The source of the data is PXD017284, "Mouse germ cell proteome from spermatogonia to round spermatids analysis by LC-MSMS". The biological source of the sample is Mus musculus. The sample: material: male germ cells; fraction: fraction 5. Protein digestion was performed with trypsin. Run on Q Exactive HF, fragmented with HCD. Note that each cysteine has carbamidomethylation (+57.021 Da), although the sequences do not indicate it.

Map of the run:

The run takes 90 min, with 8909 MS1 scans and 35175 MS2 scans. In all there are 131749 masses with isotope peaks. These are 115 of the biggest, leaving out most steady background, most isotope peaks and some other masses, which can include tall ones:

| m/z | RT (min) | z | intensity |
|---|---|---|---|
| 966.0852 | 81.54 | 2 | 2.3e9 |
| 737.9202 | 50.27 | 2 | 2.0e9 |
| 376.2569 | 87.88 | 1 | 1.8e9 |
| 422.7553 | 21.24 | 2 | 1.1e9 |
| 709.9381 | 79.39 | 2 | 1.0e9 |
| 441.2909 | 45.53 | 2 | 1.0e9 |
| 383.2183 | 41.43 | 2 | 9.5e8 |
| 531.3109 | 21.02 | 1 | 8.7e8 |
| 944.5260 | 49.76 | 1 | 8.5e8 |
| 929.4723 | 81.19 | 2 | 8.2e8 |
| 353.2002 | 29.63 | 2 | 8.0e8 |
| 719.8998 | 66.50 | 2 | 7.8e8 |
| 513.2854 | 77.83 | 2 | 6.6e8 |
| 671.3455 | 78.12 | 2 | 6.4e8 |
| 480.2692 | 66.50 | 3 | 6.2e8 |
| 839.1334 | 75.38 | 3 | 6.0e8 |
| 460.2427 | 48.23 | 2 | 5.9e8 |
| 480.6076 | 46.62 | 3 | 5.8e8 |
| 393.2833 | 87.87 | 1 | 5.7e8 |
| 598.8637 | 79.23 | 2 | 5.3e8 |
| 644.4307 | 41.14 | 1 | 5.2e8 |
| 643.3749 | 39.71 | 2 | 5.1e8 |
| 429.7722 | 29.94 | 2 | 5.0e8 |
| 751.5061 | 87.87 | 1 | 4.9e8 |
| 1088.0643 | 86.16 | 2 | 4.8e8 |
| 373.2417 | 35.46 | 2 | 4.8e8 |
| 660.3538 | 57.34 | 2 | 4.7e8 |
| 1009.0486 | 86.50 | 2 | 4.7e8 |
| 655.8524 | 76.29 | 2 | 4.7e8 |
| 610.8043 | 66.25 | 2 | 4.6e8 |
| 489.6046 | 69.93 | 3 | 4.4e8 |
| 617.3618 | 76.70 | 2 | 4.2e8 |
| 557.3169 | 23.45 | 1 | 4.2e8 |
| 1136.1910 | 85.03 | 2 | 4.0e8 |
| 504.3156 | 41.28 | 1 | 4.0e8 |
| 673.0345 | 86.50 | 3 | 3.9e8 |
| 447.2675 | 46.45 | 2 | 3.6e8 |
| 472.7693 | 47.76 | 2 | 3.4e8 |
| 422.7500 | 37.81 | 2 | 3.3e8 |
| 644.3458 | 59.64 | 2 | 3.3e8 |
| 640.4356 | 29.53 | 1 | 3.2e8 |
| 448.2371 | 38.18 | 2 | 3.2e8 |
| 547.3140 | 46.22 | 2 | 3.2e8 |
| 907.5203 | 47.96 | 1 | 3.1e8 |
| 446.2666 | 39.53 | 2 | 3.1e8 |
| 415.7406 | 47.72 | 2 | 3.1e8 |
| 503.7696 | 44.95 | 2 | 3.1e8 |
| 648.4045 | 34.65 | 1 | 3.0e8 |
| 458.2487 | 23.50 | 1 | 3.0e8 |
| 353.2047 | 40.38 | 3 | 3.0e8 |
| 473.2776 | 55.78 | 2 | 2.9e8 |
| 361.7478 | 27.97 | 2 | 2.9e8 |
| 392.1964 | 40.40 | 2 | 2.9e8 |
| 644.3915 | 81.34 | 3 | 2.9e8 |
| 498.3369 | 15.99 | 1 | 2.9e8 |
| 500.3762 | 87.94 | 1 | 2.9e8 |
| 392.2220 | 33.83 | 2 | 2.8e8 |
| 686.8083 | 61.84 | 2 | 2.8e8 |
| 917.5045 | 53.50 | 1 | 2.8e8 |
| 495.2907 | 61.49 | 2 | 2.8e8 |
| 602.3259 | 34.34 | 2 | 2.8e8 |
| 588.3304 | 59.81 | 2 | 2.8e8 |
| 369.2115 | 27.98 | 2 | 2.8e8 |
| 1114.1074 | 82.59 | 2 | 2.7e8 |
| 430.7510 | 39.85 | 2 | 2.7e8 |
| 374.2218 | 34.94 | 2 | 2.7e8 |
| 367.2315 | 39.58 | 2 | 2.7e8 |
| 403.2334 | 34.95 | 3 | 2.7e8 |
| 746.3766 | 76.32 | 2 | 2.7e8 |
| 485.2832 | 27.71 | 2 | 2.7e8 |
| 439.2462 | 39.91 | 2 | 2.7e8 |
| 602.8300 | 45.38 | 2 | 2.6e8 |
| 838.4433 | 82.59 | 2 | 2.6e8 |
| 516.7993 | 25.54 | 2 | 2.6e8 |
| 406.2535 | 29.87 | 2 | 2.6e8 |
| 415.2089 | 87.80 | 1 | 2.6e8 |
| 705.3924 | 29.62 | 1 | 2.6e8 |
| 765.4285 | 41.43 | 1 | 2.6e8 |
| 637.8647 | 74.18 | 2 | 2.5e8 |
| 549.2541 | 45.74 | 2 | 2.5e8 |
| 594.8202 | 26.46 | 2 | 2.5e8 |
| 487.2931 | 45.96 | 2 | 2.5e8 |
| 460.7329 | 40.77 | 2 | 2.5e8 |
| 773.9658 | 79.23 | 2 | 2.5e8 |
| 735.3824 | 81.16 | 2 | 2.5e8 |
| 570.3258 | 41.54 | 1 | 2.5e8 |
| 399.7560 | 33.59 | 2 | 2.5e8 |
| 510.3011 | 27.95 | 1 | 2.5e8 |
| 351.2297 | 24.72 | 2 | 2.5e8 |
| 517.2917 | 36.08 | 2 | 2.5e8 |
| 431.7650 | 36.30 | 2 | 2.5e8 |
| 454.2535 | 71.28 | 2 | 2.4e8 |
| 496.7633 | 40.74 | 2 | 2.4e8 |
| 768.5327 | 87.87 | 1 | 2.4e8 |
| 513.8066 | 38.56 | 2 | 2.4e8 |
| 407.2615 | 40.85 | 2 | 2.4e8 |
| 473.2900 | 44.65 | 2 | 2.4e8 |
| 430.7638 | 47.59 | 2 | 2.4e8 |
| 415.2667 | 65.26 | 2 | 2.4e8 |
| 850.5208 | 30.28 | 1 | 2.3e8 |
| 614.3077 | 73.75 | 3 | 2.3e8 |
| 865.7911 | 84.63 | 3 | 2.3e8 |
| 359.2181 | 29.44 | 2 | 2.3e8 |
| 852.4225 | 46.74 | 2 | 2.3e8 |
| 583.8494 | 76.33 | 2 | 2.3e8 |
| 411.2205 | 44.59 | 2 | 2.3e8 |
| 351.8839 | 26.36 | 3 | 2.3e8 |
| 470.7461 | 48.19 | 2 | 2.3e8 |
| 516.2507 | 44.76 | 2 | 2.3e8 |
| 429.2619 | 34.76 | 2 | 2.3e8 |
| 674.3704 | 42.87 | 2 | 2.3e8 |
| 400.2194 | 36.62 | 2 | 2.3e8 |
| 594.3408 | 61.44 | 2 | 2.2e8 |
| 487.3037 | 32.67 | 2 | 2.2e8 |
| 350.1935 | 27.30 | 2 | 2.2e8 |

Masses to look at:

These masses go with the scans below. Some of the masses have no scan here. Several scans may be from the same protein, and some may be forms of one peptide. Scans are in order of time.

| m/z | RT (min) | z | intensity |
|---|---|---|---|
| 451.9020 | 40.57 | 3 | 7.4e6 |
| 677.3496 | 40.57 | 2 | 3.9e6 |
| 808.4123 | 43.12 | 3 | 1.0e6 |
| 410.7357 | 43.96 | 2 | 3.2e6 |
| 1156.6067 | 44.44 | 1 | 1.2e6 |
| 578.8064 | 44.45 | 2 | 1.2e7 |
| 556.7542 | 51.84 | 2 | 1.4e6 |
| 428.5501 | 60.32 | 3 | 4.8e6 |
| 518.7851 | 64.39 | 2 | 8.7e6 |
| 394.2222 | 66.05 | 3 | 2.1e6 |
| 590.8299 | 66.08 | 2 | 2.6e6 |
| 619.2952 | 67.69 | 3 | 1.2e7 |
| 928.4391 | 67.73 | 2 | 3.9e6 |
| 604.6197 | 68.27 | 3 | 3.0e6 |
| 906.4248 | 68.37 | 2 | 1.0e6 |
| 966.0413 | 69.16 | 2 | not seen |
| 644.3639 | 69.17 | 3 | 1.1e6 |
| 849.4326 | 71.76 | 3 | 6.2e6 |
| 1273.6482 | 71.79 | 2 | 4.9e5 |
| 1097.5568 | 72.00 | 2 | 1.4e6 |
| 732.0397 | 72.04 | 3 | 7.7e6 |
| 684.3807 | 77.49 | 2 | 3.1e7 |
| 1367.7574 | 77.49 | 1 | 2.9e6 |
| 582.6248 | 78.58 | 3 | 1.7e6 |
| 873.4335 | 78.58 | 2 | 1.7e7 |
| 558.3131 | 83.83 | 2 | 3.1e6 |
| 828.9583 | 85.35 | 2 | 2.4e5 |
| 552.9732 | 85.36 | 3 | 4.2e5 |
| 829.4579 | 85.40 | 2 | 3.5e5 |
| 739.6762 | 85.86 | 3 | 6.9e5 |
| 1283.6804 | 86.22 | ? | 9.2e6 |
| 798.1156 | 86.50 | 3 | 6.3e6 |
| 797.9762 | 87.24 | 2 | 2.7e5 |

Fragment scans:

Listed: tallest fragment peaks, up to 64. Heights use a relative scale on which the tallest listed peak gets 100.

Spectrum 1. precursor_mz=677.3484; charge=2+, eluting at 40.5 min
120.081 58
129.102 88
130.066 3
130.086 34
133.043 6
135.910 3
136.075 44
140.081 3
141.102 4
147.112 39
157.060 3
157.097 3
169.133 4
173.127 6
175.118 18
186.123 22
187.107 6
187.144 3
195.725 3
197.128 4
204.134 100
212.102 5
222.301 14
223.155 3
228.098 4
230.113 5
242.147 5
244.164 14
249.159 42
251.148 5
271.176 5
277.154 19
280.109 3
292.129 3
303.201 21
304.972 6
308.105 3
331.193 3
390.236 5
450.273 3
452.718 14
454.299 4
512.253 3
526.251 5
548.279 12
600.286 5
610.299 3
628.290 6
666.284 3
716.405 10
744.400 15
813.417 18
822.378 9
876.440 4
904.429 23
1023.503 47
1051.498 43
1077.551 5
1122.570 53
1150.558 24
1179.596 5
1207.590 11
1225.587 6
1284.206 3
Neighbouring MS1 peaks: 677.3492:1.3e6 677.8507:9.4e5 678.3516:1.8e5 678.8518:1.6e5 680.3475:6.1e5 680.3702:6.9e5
Assignments: 120.08 [imm F], 129.10 [y1-H2O], 130.09 [y1-NH3], 133.04 [imm C(cam)], 136.08 [imm Y], 147.11 [y1], 157.10 [int. VG], 169.13 [int. PV-CO], 186.12 [y2-H2O], 187.11 [y2-NH3], 197.13 [int. PV], 204.13 [y2], 249.16 [a2], 277.15 [b2], 280.11 [int. CF-CO], 303.20 [y3], 308.11 [int. CF], 450.27 [y4], 452.72 [b7^2], 526.25 [b8^2], 548.28 [b4], 610.30 [y5], 716.41 [a6], 744.40 [b6], 876.44 [a7], 904.43 [b7], 1023.50 [a8], 1051.50 [b8], 1077.55 [y9], 1122.57 [a9], 1150.56 [b9], 1179.60 [a10], 1207.59 [b10]
Call: YIDRPVCFVGK (prob. 0.99)

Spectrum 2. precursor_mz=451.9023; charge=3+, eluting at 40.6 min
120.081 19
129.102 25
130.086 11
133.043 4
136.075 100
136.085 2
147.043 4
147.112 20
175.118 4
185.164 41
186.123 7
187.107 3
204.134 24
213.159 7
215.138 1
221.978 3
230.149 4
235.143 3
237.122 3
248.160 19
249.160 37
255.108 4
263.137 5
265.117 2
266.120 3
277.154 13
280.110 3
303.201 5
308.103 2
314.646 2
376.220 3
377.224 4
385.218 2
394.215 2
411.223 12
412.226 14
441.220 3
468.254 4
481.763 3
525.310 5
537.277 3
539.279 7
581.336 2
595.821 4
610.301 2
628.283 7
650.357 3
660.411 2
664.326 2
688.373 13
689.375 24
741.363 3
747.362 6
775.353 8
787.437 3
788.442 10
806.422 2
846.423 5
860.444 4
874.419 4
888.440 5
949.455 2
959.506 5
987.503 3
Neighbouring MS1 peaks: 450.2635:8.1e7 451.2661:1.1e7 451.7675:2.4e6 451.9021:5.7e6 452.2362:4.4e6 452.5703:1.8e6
Same neutral mass as scan 1, at another charge and at about the same time. The peaks in common include scan 1's b2, y1, y2, y3 and y5.
Assignments: 120.08 [imm F], 129.10 [y1-H2O], 130.09 [y1-NH3], 133.04 [imm C(cam)], 136.08 [imm Y], 147.11 [y1], 186.12 [y2-H2O], 187.11 [y2-NH3], 204.13 [y2], 249.16 [a2], 277.15 [b2], 303.20 [y3], 385.22 [int. IDR], 468.25 [int. DRPV], 481.76 [y8^2], 539.28 [y9^2], 595.82 [y10^2], 610.30 [y5], 806.42 [y7]
Call: YIDRPVCFVGK (prob. 0.99)

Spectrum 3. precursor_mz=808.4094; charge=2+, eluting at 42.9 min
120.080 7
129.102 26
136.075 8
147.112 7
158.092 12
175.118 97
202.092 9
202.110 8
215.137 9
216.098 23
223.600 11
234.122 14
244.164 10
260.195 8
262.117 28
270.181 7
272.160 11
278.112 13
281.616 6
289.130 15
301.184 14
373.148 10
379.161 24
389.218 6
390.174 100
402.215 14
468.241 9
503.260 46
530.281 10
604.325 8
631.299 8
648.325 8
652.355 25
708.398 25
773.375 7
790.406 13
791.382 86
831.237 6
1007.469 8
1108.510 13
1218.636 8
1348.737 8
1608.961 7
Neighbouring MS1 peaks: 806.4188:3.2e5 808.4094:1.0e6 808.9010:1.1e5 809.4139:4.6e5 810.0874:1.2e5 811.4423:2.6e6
Assignments: -
Call: unassigned

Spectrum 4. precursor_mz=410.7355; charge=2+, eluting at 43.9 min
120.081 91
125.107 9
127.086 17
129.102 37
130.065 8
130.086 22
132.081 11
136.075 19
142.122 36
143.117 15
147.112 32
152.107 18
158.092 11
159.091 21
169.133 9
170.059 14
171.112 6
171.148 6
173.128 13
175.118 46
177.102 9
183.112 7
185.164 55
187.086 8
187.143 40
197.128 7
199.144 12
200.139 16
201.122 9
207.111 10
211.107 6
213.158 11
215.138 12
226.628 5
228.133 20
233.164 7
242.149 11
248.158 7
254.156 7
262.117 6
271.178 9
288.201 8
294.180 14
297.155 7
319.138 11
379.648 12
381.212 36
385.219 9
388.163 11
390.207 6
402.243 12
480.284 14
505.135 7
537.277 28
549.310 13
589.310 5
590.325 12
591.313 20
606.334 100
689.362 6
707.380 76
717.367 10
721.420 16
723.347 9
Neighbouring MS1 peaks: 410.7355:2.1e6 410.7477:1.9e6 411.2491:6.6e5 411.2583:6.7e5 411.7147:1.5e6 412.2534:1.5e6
Assignments: 120.08 [imm F], 158.09 [y1-NH3], 175.12 [y1], 187.14 [a2], 197.13 [b2-H2O], 215.14 [b2], 271.18 [y2-NH3], 288.20 [y2], 319.14 [int. GFN], 385.22 [y3-NH3], 402.24 [y3], 549.31 [y4], 589.31 [y5-NH3], 606.33 [y5], 689.36 [y6-H2O], 707.38 [y6]
Call: LTGFNIR (prob. 0.99)

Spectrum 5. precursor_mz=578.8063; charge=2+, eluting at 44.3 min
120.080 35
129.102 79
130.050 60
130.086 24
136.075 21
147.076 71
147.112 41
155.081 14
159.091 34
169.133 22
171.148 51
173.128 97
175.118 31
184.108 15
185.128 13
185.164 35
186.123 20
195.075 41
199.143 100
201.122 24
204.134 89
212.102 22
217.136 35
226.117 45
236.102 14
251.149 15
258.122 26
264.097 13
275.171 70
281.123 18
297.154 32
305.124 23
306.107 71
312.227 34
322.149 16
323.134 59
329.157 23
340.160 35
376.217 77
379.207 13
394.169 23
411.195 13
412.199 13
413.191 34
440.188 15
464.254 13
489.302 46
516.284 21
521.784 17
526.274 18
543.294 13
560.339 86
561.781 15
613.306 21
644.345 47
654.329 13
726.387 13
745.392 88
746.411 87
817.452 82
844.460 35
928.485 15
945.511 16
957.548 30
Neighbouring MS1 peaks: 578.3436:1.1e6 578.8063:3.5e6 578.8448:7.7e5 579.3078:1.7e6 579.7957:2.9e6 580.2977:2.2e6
Assignments: 129.10 [y1-H2O], 130.09 [y1-NH3], 147.11 [y1], 159.09 [imm W], 184.11 [a2], 186.12 [y2-H2O], 195.08 [b2-NH3], 204.13 [y2], 212.10 [b2], 275.17 [y3], 297.15 [int. PQA], 322.15 [b3-H2O], 323.13 [b3-NH3], 329.16 [int. AWA], 340.16 [b3], 376.22 [y4], 394.17 [b4-NH3], 411.20 [b4], 464.25 [y9-H2O^2], 489.30 [y5], 521.78 [y10^2], 560.34 [y6], 746.41 [y7], 817.45 [y8], 928.49 [y9-NH3], 945.51 [y9]
Call: NPQAWALTAGK (prob. 0.99)

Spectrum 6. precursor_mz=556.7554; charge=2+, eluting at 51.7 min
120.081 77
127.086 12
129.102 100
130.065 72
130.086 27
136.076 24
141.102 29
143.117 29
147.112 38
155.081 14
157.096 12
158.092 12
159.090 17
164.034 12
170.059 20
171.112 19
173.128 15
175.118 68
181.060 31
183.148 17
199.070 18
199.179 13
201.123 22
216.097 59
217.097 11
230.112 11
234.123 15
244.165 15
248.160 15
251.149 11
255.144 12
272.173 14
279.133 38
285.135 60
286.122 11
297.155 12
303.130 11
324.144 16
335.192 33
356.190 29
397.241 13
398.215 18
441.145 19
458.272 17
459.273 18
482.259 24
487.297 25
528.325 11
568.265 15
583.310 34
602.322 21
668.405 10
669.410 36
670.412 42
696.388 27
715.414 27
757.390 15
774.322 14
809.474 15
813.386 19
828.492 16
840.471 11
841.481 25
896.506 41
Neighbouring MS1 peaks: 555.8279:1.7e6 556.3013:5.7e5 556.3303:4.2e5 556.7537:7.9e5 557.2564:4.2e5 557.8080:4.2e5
Assignments: -
Call: not identified

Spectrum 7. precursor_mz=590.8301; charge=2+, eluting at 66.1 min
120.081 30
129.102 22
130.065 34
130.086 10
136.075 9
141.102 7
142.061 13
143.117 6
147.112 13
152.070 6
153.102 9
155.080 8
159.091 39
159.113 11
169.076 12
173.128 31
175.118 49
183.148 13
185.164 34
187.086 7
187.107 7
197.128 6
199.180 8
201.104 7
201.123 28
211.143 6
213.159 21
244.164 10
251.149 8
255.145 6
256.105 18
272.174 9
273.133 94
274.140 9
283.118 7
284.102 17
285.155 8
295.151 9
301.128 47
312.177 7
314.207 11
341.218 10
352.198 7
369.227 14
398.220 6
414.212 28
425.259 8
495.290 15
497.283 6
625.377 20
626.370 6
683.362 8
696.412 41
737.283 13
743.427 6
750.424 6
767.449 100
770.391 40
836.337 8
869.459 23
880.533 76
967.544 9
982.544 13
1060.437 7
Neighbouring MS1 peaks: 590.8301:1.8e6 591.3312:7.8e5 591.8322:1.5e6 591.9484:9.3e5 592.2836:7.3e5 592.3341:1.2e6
Assignments: 159.09 [imm W], 173.13 [int. SL-CO], 175.12 [y1], 201.12 [int. SL], 251.15 [int. LH], 273.13 [a2], 283.12 [b2-H2O], 284.10 [b2-NH3], 295.15 [y2-NH3], 301.13 [b2], 312.18 [y2], 314.21 [int. SLL], 414.21 [b3], 425.26 [y3], 625.38 [y5], 696.41 [y6], 750.42 [y7-NH3], 767.45 [y7], 880.53 [y8]
Call: NWLAASLLHR (prob. 0.99)

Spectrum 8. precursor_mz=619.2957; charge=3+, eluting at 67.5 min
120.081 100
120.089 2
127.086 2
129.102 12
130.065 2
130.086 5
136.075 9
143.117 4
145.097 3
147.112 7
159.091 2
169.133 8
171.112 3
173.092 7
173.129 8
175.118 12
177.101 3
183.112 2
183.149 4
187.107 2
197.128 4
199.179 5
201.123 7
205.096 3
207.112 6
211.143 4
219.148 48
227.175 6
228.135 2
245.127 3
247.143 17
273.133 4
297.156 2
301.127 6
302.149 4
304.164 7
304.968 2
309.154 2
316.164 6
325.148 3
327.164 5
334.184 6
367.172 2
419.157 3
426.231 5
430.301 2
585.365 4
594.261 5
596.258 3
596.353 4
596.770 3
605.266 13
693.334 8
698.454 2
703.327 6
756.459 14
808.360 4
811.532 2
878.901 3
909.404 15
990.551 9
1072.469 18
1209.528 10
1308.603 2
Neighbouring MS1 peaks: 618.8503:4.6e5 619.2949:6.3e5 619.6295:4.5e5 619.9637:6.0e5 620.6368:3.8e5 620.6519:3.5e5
Assignments: 120.08 [imm F], 136.08 [imm Y], 169.13 [int. PV-CO], 175.12 [y1], 177.10 [int. FG-CO], 187.11 [int. VS], 197.13 [int. PV], 205.10 [int. FG], 219.15 [a2], 245.13 [y2-NH3], 247.14 [b2], 273.13 [int. HY-CO], 301.13 [int. HY], 302.15 [int. GFP], 304.16 [b3], 334.18 [int. PVH], 594.26 [y5], 596.26 [y10-H2O^2], 605.27 [y10^2], 693.33 [y6], 703.33 [y12^2], 808.36 [y7], 878.90 [y15^2], 909.40 [y8], 1072.47 [y9], 1209.53 [y10], 1308.60 [y11]
Call: VFGFPVHYTDVSNMSR (prob. 0.99)

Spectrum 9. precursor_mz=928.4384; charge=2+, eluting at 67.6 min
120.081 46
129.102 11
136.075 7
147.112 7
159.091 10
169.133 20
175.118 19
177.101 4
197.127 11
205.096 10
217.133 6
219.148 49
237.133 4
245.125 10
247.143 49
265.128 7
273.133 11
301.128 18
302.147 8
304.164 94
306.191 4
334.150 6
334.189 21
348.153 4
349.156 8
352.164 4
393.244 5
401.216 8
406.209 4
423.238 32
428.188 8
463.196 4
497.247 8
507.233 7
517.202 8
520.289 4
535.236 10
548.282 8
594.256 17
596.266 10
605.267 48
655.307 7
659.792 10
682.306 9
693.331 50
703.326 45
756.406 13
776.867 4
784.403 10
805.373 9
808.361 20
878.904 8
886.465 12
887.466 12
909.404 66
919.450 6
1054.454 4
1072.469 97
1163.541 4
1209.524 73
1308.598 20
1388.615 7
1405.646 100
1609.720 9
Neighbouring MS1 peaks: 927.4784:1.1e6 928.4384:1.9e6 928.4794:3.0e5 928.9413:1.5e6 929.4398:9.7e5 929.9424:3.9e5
Same neutral mass as scan 8, at another charge and at about the same time. The peaks in common include that scan's y7, y8, y9, y10, y10^2, y11, y12^2 and y15^2.
Assignments: 120.08 [imm F], 136.08 [imm Y], 169.13 [int. PV-CO], 175.12 [y1], 177.10 [int. FG-CO], 197.13 [int. PV], 205.10 [int. FG], 219.15 [a2], 237.13 [int. VH], 245.13 [y2-NH3], 247.14 [b2], 273.13 [int. HY-CO], 301.13 [int. HY], 302.15 [int. GFP], 304.16 [b3], 352.16 [int. FGF], 401.22 [int. GFPV], 497.25 [int. PVHY], 507.23 [y4], 517.20 [int. HYTD], 520.29 [a5], 548.28 [b5], 594.26 [y5], 596.27 [y10-H2O^2], 605.27 [y10^2], 693.33 [y6], 703.33 [y12^2], 776.87 [y13^2], 784.40 [b7], 805.37 [y14^2], 808.36 [y7], 878.90 [y15^2], 909.40 [y8], 1054.45 [y9-H2O], 1072.47 [y9], 1163.54 [b10], 1209.52 [y10], 1308.60 [y11], 1388.62 [y12-NH3], 1405.65 [y12], 1609.72 [y14]
Call: VFGFPVHYTDVSNMSR (prob. 0.99)

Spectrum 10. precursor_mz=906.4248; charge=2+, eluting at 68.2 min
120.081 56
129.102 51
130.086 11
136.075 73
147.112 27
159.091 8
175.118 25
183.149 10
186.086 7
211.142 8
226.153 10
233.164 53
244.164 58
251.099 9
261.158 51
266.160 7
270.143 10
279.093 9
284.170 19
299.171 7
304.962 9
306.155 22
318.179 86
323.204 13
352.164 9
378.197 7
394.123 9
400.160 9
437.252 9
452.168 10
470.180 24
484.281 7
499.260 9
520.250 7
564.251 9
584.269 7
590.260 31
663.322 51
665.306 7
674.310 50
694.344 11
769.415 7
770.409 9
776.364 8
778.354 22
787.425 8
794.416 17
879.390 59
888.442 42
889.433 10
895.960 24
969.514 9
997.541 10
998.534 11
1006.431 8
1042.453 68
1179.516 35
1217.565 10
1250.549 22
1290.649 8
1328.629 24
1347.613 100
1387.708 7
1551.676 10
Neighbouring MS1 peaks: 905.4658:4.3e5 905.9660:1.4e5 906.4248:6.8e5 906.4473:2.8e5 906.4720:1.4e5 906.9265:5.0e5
Assignments: 120.08 [imm F], 136.08 [imm Y], 175.12 [y1], 233.16 [a2], 261.16 [b2], 306.16 [int. PAH], 318.18 [b3], 352.16 [int. FGF], 564.25 [y5], 590.26 [y10^2], 663.32 [y6], 665.31 [y12-H2O^2], 674.31 [y12^2], 776.36 [y14^2], 778.35 [y7], 879.39 [y8], 1042.45 [y9], 1179.52 [y10], 1250.55 [y11], 1347.61 [y12], 1551.68 [y14]
Call: IFGFPAHYTDVSNMGR (prob. 0.99)

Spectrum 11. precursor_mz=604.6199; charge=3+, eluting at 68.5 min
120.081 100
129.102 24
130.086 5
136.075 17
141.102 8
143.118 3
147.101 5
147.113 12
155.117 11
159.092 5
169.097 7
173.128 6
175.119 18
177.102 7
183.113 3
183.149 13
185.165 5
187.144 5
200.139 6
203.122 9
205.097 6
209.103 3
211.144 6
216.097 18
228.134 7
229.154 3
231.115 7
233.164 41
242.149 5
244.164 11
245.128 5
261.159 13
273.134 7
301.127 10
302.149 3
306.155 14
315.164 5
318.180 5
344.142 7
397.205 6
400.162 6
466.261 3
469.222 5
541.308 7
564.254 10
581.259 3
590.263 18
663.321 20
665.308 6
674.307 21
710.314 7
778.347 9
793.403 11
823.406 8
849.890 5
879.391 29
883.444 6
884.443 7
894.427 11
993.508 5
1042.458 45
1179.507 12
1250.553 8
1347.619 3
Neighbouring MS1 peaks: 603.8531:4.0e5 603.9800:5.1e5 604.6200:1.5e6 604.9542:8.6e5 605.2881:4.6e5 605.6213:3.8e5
The same neutral mass as scan 10, at another charge and at about the same time. The peaks in common include scan 10's y6, y7, y8, y9, y10, y10^2, y11 and y12^2.
Assignments: 120.08 [imm F], 136.08 [imm Y], 141.10 [int. PA-CO], 169.10 [int. PA], 175.12 [y1], 177.10 [int. FG-CO], 205.10 [int. FG], 209.10 [int. AH], 233.16 [a2], 245.13 [int. FP], 261.16 [b2], 273.13 [int. HY-CO], 301.13 [int. HY], 302.15 [int. GFP], 306.16 [int. PAH], 318.18 [b3], 564.25 [y5], 581.26 [y10-H2O^2], 590.26 [y10^2], 663.32 [y6], 674.31 [y12^2], 778.35 [y7], 849.89 [y15^2], 879.39 [y8], 1042.46 [y9], 1179.51 [y10], 1250.55 [y11]
Call: IFGFPAHYTDVSNMGR (prob. 0.99)

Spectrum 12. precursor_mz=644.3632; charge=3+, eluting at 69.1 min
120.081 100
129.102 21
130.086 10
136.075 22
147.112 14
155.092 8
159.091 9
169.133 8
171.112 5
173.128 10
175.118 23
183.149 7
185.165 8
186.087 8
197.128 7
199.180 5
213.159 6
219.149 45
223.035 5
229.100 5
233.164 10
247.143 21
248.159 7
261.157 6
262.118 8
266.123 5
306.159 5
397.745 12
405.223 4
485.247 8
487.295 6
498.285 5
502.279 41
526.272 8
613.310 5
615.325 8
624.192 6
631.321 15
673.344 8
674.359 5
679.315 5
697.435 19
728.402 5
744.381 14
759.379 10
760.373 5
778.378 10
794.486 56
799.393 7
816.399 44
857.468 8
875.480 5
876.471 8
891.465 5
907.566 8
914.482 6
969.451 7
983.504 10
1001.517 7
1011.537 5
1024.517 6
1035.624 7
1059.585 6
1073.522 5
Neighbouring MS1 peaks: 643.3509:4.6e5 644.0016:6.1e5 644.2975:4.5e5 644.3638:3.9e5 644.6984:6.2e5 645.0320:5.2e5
Assignments: 120.08 [imm F], 175.12 [y1], 219.15 [a2], 247.14 [b2], 397.75 [y7^2], 487.30 [y4], 697.44 [y6], 794.49 [y7], 907.57 [y8], 1024.52 [b9], 1035.62 [y9]
Call: FVLVGDHQQLPPLVVNR (prob. 0.90)
Further peaks fit a co-eluting peptide: FLQHFAIGSIGQEPVMR (3+, m/z 644.00): 261.16 [b2], 306.16 [y2], 405.22 [y3], 502.28 [y4], 526.27 [b4], 631.32 [y5], 673.34 [b5], 744.38 [b6], 759.38 [y6], 816.40 [y7], 857.47 [b7], 914.48 [b8], 1001.52 [b9]

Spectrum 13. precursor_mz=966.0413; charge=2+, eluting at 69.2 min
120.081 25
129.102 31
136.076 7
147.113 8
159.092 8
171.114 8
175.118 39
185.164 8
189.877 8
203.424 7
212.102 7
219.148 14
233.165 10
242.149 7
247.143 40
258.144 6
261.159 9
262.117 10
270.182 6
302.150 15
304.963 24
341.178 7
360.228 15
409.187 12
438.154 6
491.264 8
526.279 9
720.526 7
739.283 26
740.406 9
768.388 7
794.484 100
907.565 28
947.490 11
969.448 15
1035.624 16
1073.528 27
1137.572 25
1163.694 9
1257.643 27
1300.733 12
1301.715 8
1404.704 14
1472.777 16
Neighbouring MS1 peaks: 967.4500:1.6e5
Same neutral mass as scan 12, at another charge and at about the same time. The peaks in common include scan 12's b2, y1, y7, y8 and y9.
Assignments: 120.08 [imm F], 175.12 [y1], 219.15 [a2], 242.15 [int. QL], 247.14 [b2], 270.18 [int. LVG], 360.23 [b3], 740.41 [a7], 768.39 [b7], 794.48 [y7], 907.57 [y8], 1035.62 [y9], 1163.69 [y10], 1300.73 [y11], 1472.78 [y13]
Call: FVLVGDHQQLPPLVVNR (prob. 0.99)

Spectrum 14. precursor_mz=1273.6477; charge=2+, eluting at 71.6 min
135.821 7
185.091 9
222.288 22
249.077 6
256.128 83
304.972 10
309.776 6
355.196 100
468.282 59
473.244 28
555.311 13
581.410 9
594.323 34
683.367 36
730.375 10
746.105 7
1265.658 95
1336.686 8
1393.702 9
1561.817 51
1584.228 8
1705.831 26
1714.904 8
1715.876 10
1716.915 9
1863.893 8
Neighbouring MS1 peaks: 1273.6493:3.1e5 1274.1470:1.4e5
Assignments: 185.09 [b2], 256.13 [b3], 355.20 [b4], 468.28 [b5], 473.24 [y5], 555.31 [b6], 594.32 [b7-H2O], 683.37 [b8], 730.38 [y8], 1265.66 [y15], 1336.69 [y16], 1393.70 [y17], 1561.82 [y19], 1705.83 [y21], 1863.89 [y23]
Call: [Acetyl]-AAAVLSGASAGSPAGAPGGPGGLSAVGSGPR (prob. 0.90)

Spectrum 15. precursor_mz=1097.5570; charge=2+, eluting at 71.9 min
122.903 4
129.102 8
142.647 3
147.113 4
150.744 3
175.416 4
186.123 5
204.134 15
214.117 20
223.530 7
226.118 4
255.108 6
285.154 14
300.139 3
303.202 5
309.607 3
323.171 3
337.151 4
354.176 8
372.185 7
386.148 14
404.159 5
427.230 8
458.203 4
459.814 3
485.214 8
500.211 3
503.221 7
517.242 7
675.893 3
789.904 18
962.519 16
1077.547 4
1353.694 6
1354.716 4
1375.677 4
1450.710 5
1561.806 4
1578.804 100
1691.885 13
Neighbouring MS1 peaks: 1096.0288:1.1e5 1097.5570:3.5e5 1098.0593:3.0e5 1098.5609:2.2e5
Against scan 2, the neutral mass is about 840.41 Da heavier. The peaks in common include that scan's y1, y2 and y3.
Assignments: 129.10 [y1-H2O], 147.11 [y1], 186.12 [a2], 204.13 [y2], 214.12 [b2], 226.12 [int. PQ], 285.15 [b3], 303.20 [y3], 354.18 [b4-H2O], 372.19 [b4], 404.16 [int. NASM], 485.21 [b5-H2O], 503.22 [b5], 789.90 [y13^2], 962.52 [y8], 1077.55 [y9], 1353.69 [y11], 1578.80 [y13], 1691.89 [y14]
Call: VNASMLPQYIDRPVCFVGK (prob. 0.99)

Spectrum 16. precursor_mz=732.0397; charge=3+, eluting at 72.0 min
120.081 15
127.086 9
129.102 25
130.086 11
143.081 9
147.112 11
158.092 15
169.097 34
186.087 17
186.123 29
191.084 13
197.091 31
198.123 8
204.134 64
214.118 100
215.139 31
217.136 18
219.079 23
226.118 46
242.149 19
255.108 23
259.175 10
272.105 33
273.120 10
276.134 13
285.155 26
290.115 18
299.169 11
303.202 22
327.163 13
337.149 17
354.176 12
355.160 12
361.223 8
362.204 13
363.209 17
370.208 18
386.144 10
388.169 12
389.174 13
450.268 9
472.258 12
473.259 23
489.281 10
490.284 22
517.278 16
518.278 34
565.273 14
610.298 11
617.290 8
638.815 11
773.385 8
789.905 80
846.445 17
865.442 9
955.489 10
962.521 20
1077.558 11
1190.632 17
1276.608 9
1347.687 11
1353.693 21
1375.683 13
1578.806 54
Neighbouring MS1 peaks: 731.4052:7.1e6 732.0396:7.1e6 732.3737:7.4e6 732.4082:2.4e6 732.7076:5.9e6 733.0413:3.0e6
Same neutral mass as scan 15, in a different charge state and at about the same time. Shared peaks include scan 15's b3, y1, y2, y3, y8, y11, y13 and y13^2.
Assignments: 120.08 [imm F], 129.10 [y1-H2O], 130.09 [y1-NH3], 147.11 [y1], 158.09 [int. NA-CO], 186.09 [int. NA], 186.12 [a2], 191.08 [int. SM-CO], 197.09 [b2-NH3], 198.12 [int. PQ-CO], 204.13 [y2], 214.12 [b2], 219.08 [int. SM], 226.12 [int. PQ], 255.11 [int. NAS-H2O], 272.11 [int. ASM-H2O], 273.12 [int. NAS], 285.16 [b3], 290.12 [int. ASM], 303.20 [y3], 354.18 [b4-H2O], 355.16 [b4-NH3], 450.27 [y4], 610.30 [y5], 617.29 [int. PQYID], 789.91 [y13^2], 846.45 [y14^2], 955.49 [y16^2], 962.52 [y8], 1190.63 [y10], 1353.69 [y11], 1578.81 [y13]
Call: VNASMLPQYIDRPVCFVGK (prob. 0.99)

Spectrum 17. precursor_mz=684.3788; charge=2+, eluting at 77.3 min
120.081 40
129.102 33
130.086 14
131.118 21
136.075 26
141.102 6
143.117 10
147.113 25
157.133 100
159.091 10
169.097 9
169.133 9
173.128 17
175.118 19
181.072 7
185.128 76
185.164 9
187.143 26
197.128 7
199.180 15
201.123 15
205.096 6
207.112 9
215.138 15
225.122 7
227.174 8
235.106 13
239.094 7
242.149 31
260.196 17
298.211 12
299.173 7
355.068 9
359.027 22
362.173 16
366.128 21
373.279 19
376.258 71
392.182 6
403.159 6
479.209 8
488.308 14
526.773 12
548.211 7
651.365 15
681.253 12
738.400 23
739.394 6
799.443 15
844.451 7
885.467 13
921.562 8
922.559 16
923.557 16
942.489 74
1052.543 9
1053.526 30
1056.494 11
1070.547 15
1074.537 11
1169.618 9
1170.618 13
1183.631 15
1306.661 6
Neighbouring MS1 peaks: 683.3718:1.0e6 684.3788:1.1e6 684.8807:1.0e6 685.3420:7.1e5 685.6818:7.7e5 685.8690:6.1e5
Assignments: 120.08 [imm F], 129.10 [y1-H2O], 130.09 [y1-NH3], 136.08 [imm Y], 147.11 [y1], 157.13 [a2], 185.13 [b2], 199.18 [int. II-CO], 205.10 [int. GF], 207.11 [int. FS-CO], 227.17 [int. II], 235.11 [int. FS], 242.15 [int. IQ], 260.20 [y2], 298.21 [b3], 299.17 [int. IQG], 366.13 [int. SYD], 373.28 [y3], 392.18 [int. YDL], 479.21 [int. SYDL], 488.31 [y4], 526.77 [y9-H2O^2], 651.37 [y5], 738.40 [y6], 885.47 [y7], 942.49 [y8], 1052.54 [y9-H2O], 1053.53 [y9-NH3], 1070.55 [y9], 1183.63 [y10]
Call: AIIQGFSYDLLK (prob. 0.99)

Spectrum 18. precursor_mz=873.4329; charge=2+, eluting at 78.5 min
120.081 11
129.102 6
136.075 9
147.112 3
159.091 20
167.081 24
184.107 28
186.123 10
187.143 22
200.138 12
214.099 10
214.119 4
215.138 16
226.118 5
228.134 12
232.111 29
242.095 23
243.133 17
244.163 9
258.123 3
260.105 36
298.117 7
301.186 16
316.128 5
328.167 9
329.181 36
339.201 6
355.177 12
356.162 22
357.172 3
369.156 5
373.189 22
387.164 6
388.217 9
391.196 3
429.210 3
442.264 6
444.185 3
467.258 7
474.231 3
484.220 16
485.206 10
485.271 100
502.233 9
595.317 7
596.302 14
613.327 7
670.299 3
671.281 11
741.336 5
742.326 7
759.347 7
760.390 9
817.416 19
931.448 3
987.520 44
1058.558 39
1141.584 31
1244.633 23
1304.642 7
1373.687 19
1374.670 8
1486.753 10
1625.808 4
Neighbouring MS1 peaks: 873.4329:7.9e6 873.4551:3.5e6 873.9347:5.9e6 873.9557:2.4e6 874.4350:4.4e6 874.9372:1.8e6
Assignments: 120.08 [imm F], 129.10 [y1-H2O], 147.11 [y1], 159.09 [imm W], 215.14 [int. IE-CO], 226.12 [int. QP], 228.13 [int. LGG], 232.11 [a2], 242.10 [b2-H2O], 243.13 [int. IE], 244.16 [y2], 258.12 [int. WA], 260.11 [b2], 298.12 [int. EW-H2O], 301.19 [y3], 316.13 [int. EW], 355.18 [b3-H2O], 356.16 [b3-NH3], 369.16 [int. EWA-H2O], 373.19 [b3], 387.16 [int. EWA], 388.22 [y4], 429.21 [y9-NH3^2], 467.26 [y5-H2O], 484.22 [b4-H2O], 485.21 [b4-NH3], 485.27 [y5], 502.23 [b4], 595.32 [y6-H2O], 596.30 [y6-NH3], 613.33 [y6], 670.30 [b5-H2O], 671.28 [b5-NH3], 741.34 [b6-H2O], 742.33 [b6-NH3], 759.35 [b6], 760.39 [y7], 817.42 [y8], 987.52 [y10], 1058.56 [y11], 1244.63 [y12], 1373.69 [y13], 1486.75 [y14]
Call: QMIEWALGGFQPSGPK (prob. 0.99)

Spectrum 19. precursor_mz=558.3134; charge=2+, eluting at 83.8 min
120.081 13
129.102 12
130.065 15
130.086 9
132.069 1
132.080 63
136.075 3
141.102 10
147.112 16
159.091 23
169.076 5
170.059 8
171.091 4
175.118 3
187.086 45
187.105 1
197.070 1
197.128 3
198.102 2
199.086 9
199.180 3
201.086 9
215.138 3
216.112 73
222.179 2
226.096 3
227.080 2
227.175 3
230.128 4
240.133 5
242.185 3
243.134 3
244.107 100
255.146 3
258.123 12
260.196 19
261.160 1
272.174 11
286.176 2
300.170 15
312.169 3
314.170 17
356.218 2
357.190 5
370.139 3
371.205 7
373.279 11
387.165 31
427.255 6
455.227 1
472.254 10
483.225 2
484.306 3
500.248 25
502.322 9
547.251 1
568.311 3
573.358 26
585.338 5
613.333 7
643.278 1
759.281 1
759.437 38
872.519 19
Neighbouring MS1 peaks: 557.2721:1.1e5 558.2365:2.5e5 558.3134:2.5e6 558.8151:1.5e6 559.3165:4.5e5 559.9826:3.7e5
Assignments: 129.10 [y1-H2O], 130.09 [y1-NH3], 147.11 [y1], 159.09 [imm W], 199.18 [int. IL-CO], 201.09 [int. AE], 215.14 [int. EI-CO], 216.11 [a2], 226.10 [b2-H2O], 227.18 [int. IL], 230.13 [int. WA-CO], 242.19 [y2-H2O], 243.13 [int. EI], 244.11 [b2], 258.12 [int. WA], 260.20 [y2], 272.17 [int. WL-CO], 300.17 [int. WL], 314.17 [int. AEI], 356.22 [int. EIL], 357.19 [b3], 371.21 [int. LWA], 373.28 [y3], 387.17 [int. WAE], 427.26 [int. AEIL], 484.31 [y4-H2O], 500.25 [int. LWAE], 502.32 [y4], 573.36 [y5], 759.44 [y6], 872.52 [y7]
Call: GWLWAEILK (prob. 0.99)

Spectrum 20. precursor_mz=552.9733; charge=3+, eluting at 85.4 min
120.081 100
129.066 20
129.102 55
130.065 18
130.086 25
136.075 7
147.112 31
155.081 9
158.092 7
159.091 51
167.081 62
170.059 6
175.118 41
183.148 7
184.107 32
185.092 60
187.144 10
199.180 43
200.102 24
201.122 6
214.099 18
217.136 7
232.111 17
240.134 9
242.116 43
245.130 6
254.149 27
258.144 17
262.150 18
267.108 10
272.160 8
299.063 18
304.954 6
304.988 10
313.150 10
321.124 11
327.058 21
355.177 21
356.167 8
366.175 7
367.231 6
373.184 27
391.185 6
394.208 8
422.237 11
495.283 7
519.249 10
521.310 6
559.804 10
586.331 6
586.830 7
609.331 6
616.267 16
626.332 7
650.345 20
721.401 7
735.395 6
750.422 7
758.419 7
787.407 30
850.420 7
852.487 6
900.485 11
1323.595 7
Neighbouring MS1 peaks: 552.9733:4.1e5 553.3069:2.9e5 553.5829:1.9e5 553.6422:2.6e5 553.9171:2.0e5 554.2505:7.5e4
Assignments: 120.08 [imm F], 129.10 [y1-H2O], 130.09 [y1-NH3], 147.11 [y1], 232.11 [a2], 254.15 [int. IGT-H2O], 258.14 [y2-NH3], 272.16 [int. IGT], 355.18 [b3-H2O], 356.17 [b3-NH3], 366.18 [int. HEV], 373.18 [b3], 394.21 [y6^2], 422.24 [y3], 495.28 [b9-H2O^2], 521.31 [y4], 559.80 [b10-H2O^2], 586.33 [y10^2], 586.83 [y10^2+i], 609.33 [b11-H2O^2], 626.33 [b6-H2O], 650.35 [y5], 787.41 [y6], 852.49 [b8-H2O], 900.49 [y7]
Call: QMLIGTILHEVFQK (prob. 0.99)

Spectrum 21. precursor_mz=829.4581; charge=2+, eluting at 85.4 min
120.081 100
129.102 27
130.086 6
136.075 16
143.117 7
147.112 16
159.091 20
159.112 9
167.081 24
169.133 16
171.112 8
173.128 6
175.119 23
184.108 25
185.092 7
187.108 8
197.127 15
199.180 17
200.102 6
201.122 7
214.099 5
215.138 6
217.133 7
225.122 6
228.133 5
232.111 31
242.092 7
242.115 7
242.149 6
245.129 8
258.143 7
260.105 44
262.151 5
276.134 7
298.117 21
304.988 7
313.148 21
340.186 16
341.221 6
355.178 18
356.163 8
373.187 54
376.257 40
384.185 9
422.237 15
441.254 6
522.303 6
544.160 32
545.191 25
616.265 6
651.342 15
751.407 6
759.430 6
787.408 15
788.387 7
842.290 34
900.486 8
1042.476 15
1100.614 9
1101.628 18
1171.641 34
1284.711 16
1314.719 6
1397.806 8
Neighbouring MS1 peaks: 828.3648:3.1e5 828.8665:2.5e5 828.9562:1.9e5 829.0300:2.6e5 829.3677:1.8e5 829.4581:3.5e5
Assignments: 120.08 [imm F], 129.10 [y1-H2O], 130.09 [y1-NH3], 147.11 [y1], 232.11 [a2], 242.09 [b2-H2O], 258.14 [y2-NH3], 260.11 [b2], 355.18 [b3-H2O], 356.16 [b3-NH3], 373.19 [b3], 422.24 [y3], 787.41 [y6], 900.49 [y7], 1171.64 [y10], 1284.71 [y11], 1397.81 [y12]
Call: QMLIGTILHEVFQK as its M+1 isotope (prob. 0.99)

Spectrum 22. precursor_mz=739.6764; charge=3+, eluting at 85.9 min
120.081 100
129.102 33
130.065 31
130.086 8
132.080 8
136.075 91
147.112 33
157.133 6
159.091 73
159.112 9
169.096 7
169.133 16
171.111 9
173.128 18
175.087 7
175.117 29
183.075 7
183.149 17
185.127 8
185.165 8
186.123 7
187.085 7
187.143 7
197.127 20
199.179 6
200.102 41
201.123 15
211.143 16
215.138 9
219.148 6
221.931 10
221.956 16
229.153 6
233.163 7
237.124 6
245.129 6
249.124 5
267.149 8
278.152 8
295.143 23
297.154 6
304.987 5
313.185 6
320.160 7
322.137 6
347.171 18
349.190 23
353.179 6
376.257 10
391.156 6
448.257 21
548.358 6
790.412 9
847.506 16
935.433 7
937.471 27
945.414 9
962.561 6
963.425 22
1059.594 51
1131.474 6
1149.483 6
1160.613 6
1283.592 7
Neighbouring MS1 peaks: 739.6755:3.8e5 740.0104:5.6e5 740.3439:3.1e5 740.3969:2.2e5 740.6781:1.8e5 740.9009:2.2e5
Assignments: 120.08 [imm F], 129.10 [y1-H2O], 130.09 [y1-NH3], 147.11 [y1], 159.09 [imm W], 278.15 [y2], 313.19 [int. NVV], 349.19 [y3], 448.26 [y4], 790.41 [y7], 935.43 [a8], 937.47 [y8], 945.41 [b8-H2O], 963.43 [b8]
Call: EGDNRPFFWMFENVVAMK (prob. 0.90)

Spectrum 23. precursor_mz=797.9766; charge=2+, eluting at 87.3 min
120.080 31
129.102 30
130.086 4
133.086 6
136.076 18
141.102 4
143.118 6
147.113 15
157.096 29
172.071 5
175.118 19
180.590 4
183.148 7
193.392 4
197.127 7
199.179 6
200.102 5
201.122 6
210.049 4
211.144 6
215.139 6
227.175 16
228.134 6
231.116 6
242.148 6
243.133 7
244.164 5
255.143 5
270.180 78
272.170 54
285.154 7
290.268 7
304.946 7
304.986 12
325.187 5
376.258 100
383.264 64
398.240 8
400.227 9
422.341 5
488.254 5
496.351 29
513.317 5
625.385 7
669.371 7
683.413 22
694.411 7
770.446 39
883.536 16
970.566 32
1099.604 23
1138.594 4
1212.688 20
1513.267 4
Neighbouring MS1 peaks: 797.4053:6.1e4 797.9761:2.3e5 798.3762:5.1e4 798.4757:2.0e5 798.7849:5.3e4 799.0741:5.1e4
Assignments: 129.10 [a1], 157.10 [b1], 175.12 [y1], 199.18 [int. LL-CO], 201.12 [int. SI], 215.14 [int. LE-CO], 227.18 [int. LL], 242.15 [int. LQ], 243.13 [int. LE], 255.14 [y2-NH3], 270.18 [b2], 272.17 [y2], 383.26 [b3], 400.23 [y3], 496.35 [b4], 513.32 [y4], 625.39 [b5], 683.41 [y6], 694.41 [b6-H2O], 770.45 [y7], 883.54 [y8], 970.57 [y9], 1099.60 [y10], 1212.69 [y11]
Call: [Carbamyl]-LLLLESISGLLQPR (prob. 0.90)

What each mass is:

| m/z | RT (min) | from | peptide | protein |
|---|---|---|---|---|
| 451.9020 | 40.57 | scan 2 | YIDRPVCFVGK | Rpa3 |
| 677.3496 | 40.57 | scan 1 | YIDRPVCFVGK | Rpa3 |
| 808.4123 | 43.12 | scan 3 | unassigned | - |
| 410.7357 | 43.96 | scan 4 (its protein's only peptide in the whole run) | LTGFNIR | Cenpp (rests on one peptide) |
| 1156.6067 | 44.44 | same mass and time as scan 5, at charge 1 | NPQAWALTAGK | Tex14 |
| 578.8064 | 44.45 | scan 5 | NPQAWALTAGK | Tex14 |
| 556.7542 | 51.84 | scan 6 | unassigned | - |
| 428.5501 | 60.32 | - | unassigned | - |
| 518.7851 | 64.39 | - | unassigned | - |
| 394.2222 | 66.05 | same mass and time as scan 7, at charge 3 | NWLAASLLHR | Dna2 |
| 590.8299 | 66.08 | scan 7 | NWLAASLLHR | Dna2 |
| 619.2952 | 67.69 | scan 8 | VFGFPVHYTDVSNMSR | Dnmt3a |
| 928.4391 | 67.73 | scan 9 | VFGFPVHYTDVSNMSR | Dnmt3a |
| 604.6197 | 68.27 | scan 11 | IFGFPAHYTDVSNMGR | Dnmt3b |
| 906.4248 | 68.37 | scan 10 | IFGFPAHYTDVSNMGR | Dnmt3b |
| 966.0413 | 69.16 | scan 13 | FVLVGDHQQLPPLVVNR | Dna2 |
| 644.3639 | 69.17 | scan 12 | FVLVGDHQQLPPLVVNR | Dna2 |
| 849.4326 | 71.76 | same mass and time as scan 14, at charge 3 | [Acetyl]-AAAVLSGASAGSPAGAPGGPGGLSAVGSGPR | Pelp1 |
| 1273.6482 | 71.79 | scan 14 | [Acetyl]-AAAVLSGASAGSPAGAPGGPGGLSAVGSGPR | Pelp1 |
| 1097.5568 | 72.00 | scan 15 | VNASMLPQYIDRPVCFVGK | Rpa3 |
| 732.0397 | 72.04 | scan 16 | VNASMLPQYIDRPVCFVGK | Rpa3 |
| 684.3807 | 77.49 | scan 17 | AIIQGFSYDLLK | Tex14 |
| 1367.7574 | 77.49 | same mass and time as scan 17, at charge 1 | AIIQGFSYDLLK | Tex14 |
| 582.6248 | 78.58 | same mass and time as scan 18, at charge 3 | QMIEWALGGFQPSGPK | Dnmt3a |
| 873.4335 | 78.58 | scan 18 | QMIEWALGGFQPSGPK | Dnmt3a |
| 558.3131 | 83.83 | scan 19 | GWLWAEILK | Thoc6 |
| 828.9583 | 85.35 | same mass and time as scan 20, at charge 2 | QMLIGTILHEVFQK | Dna2 |
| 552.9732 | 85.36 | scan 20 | QMLIGTILHEVFQK | Dna2 |
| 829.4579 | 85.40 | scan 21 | QMLIGTILHEVFQK as its M+1 isotope | Dna2 |
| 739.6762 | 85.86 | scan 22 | EGDNRPFFWMFENVVAMK | Dnmt3b |
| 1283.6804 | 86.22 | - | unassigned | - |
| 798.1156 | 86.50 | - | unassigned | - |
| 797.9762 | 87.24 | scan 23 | [Carbamyl]-LLLLESISGLLQPR | Pelp1 |

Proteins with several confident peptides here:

- Scans 1, 2, 15 and 16: 2 peptides of Replication protein A 14 kDa subunit (Rpa3, Q9CQ71). These scans cover residues 12-30 of its 121 residues.
- Scans 5 and 17: 2 peptides of Inactive serine/threonine-protein kinase TEX14 (Tex14, Q7M6U3). These scans cover residues 124-134 and 153-164 of its 1450 residues.
- Scans 7, 12, 13, 20 and 21: 3 peptides of DNA replication ATP-dependent helicase/nuclease DNA2 (Dna2, Q6ZQJ5). These scans cover residues 156-169, 360-369 and 783-799 of its 1062 residues.
- Scans 8, 9 and 18: 2 peptides of DNA (cytosine-5)-methyltransferase 3A (Dnmt3a, O88508). These scans cover residues 401-416 and 863-878 of its 908 residues.
- Scans 10, 11 and 22: 2 peptides of DNA (cytosine-5)-methyltransferase 3B (Dnmt3b, O88509). These scans cover residues 692-709 and 814-829 of its 859 residues.
- Scans 14 and 23: 2 peptides of Proline-, glutamic acid- and leucine-rich protein 1 (Pelp1, Q9DBD5). These scans cover residues 2-32 and 35-48 of its 1123 residues.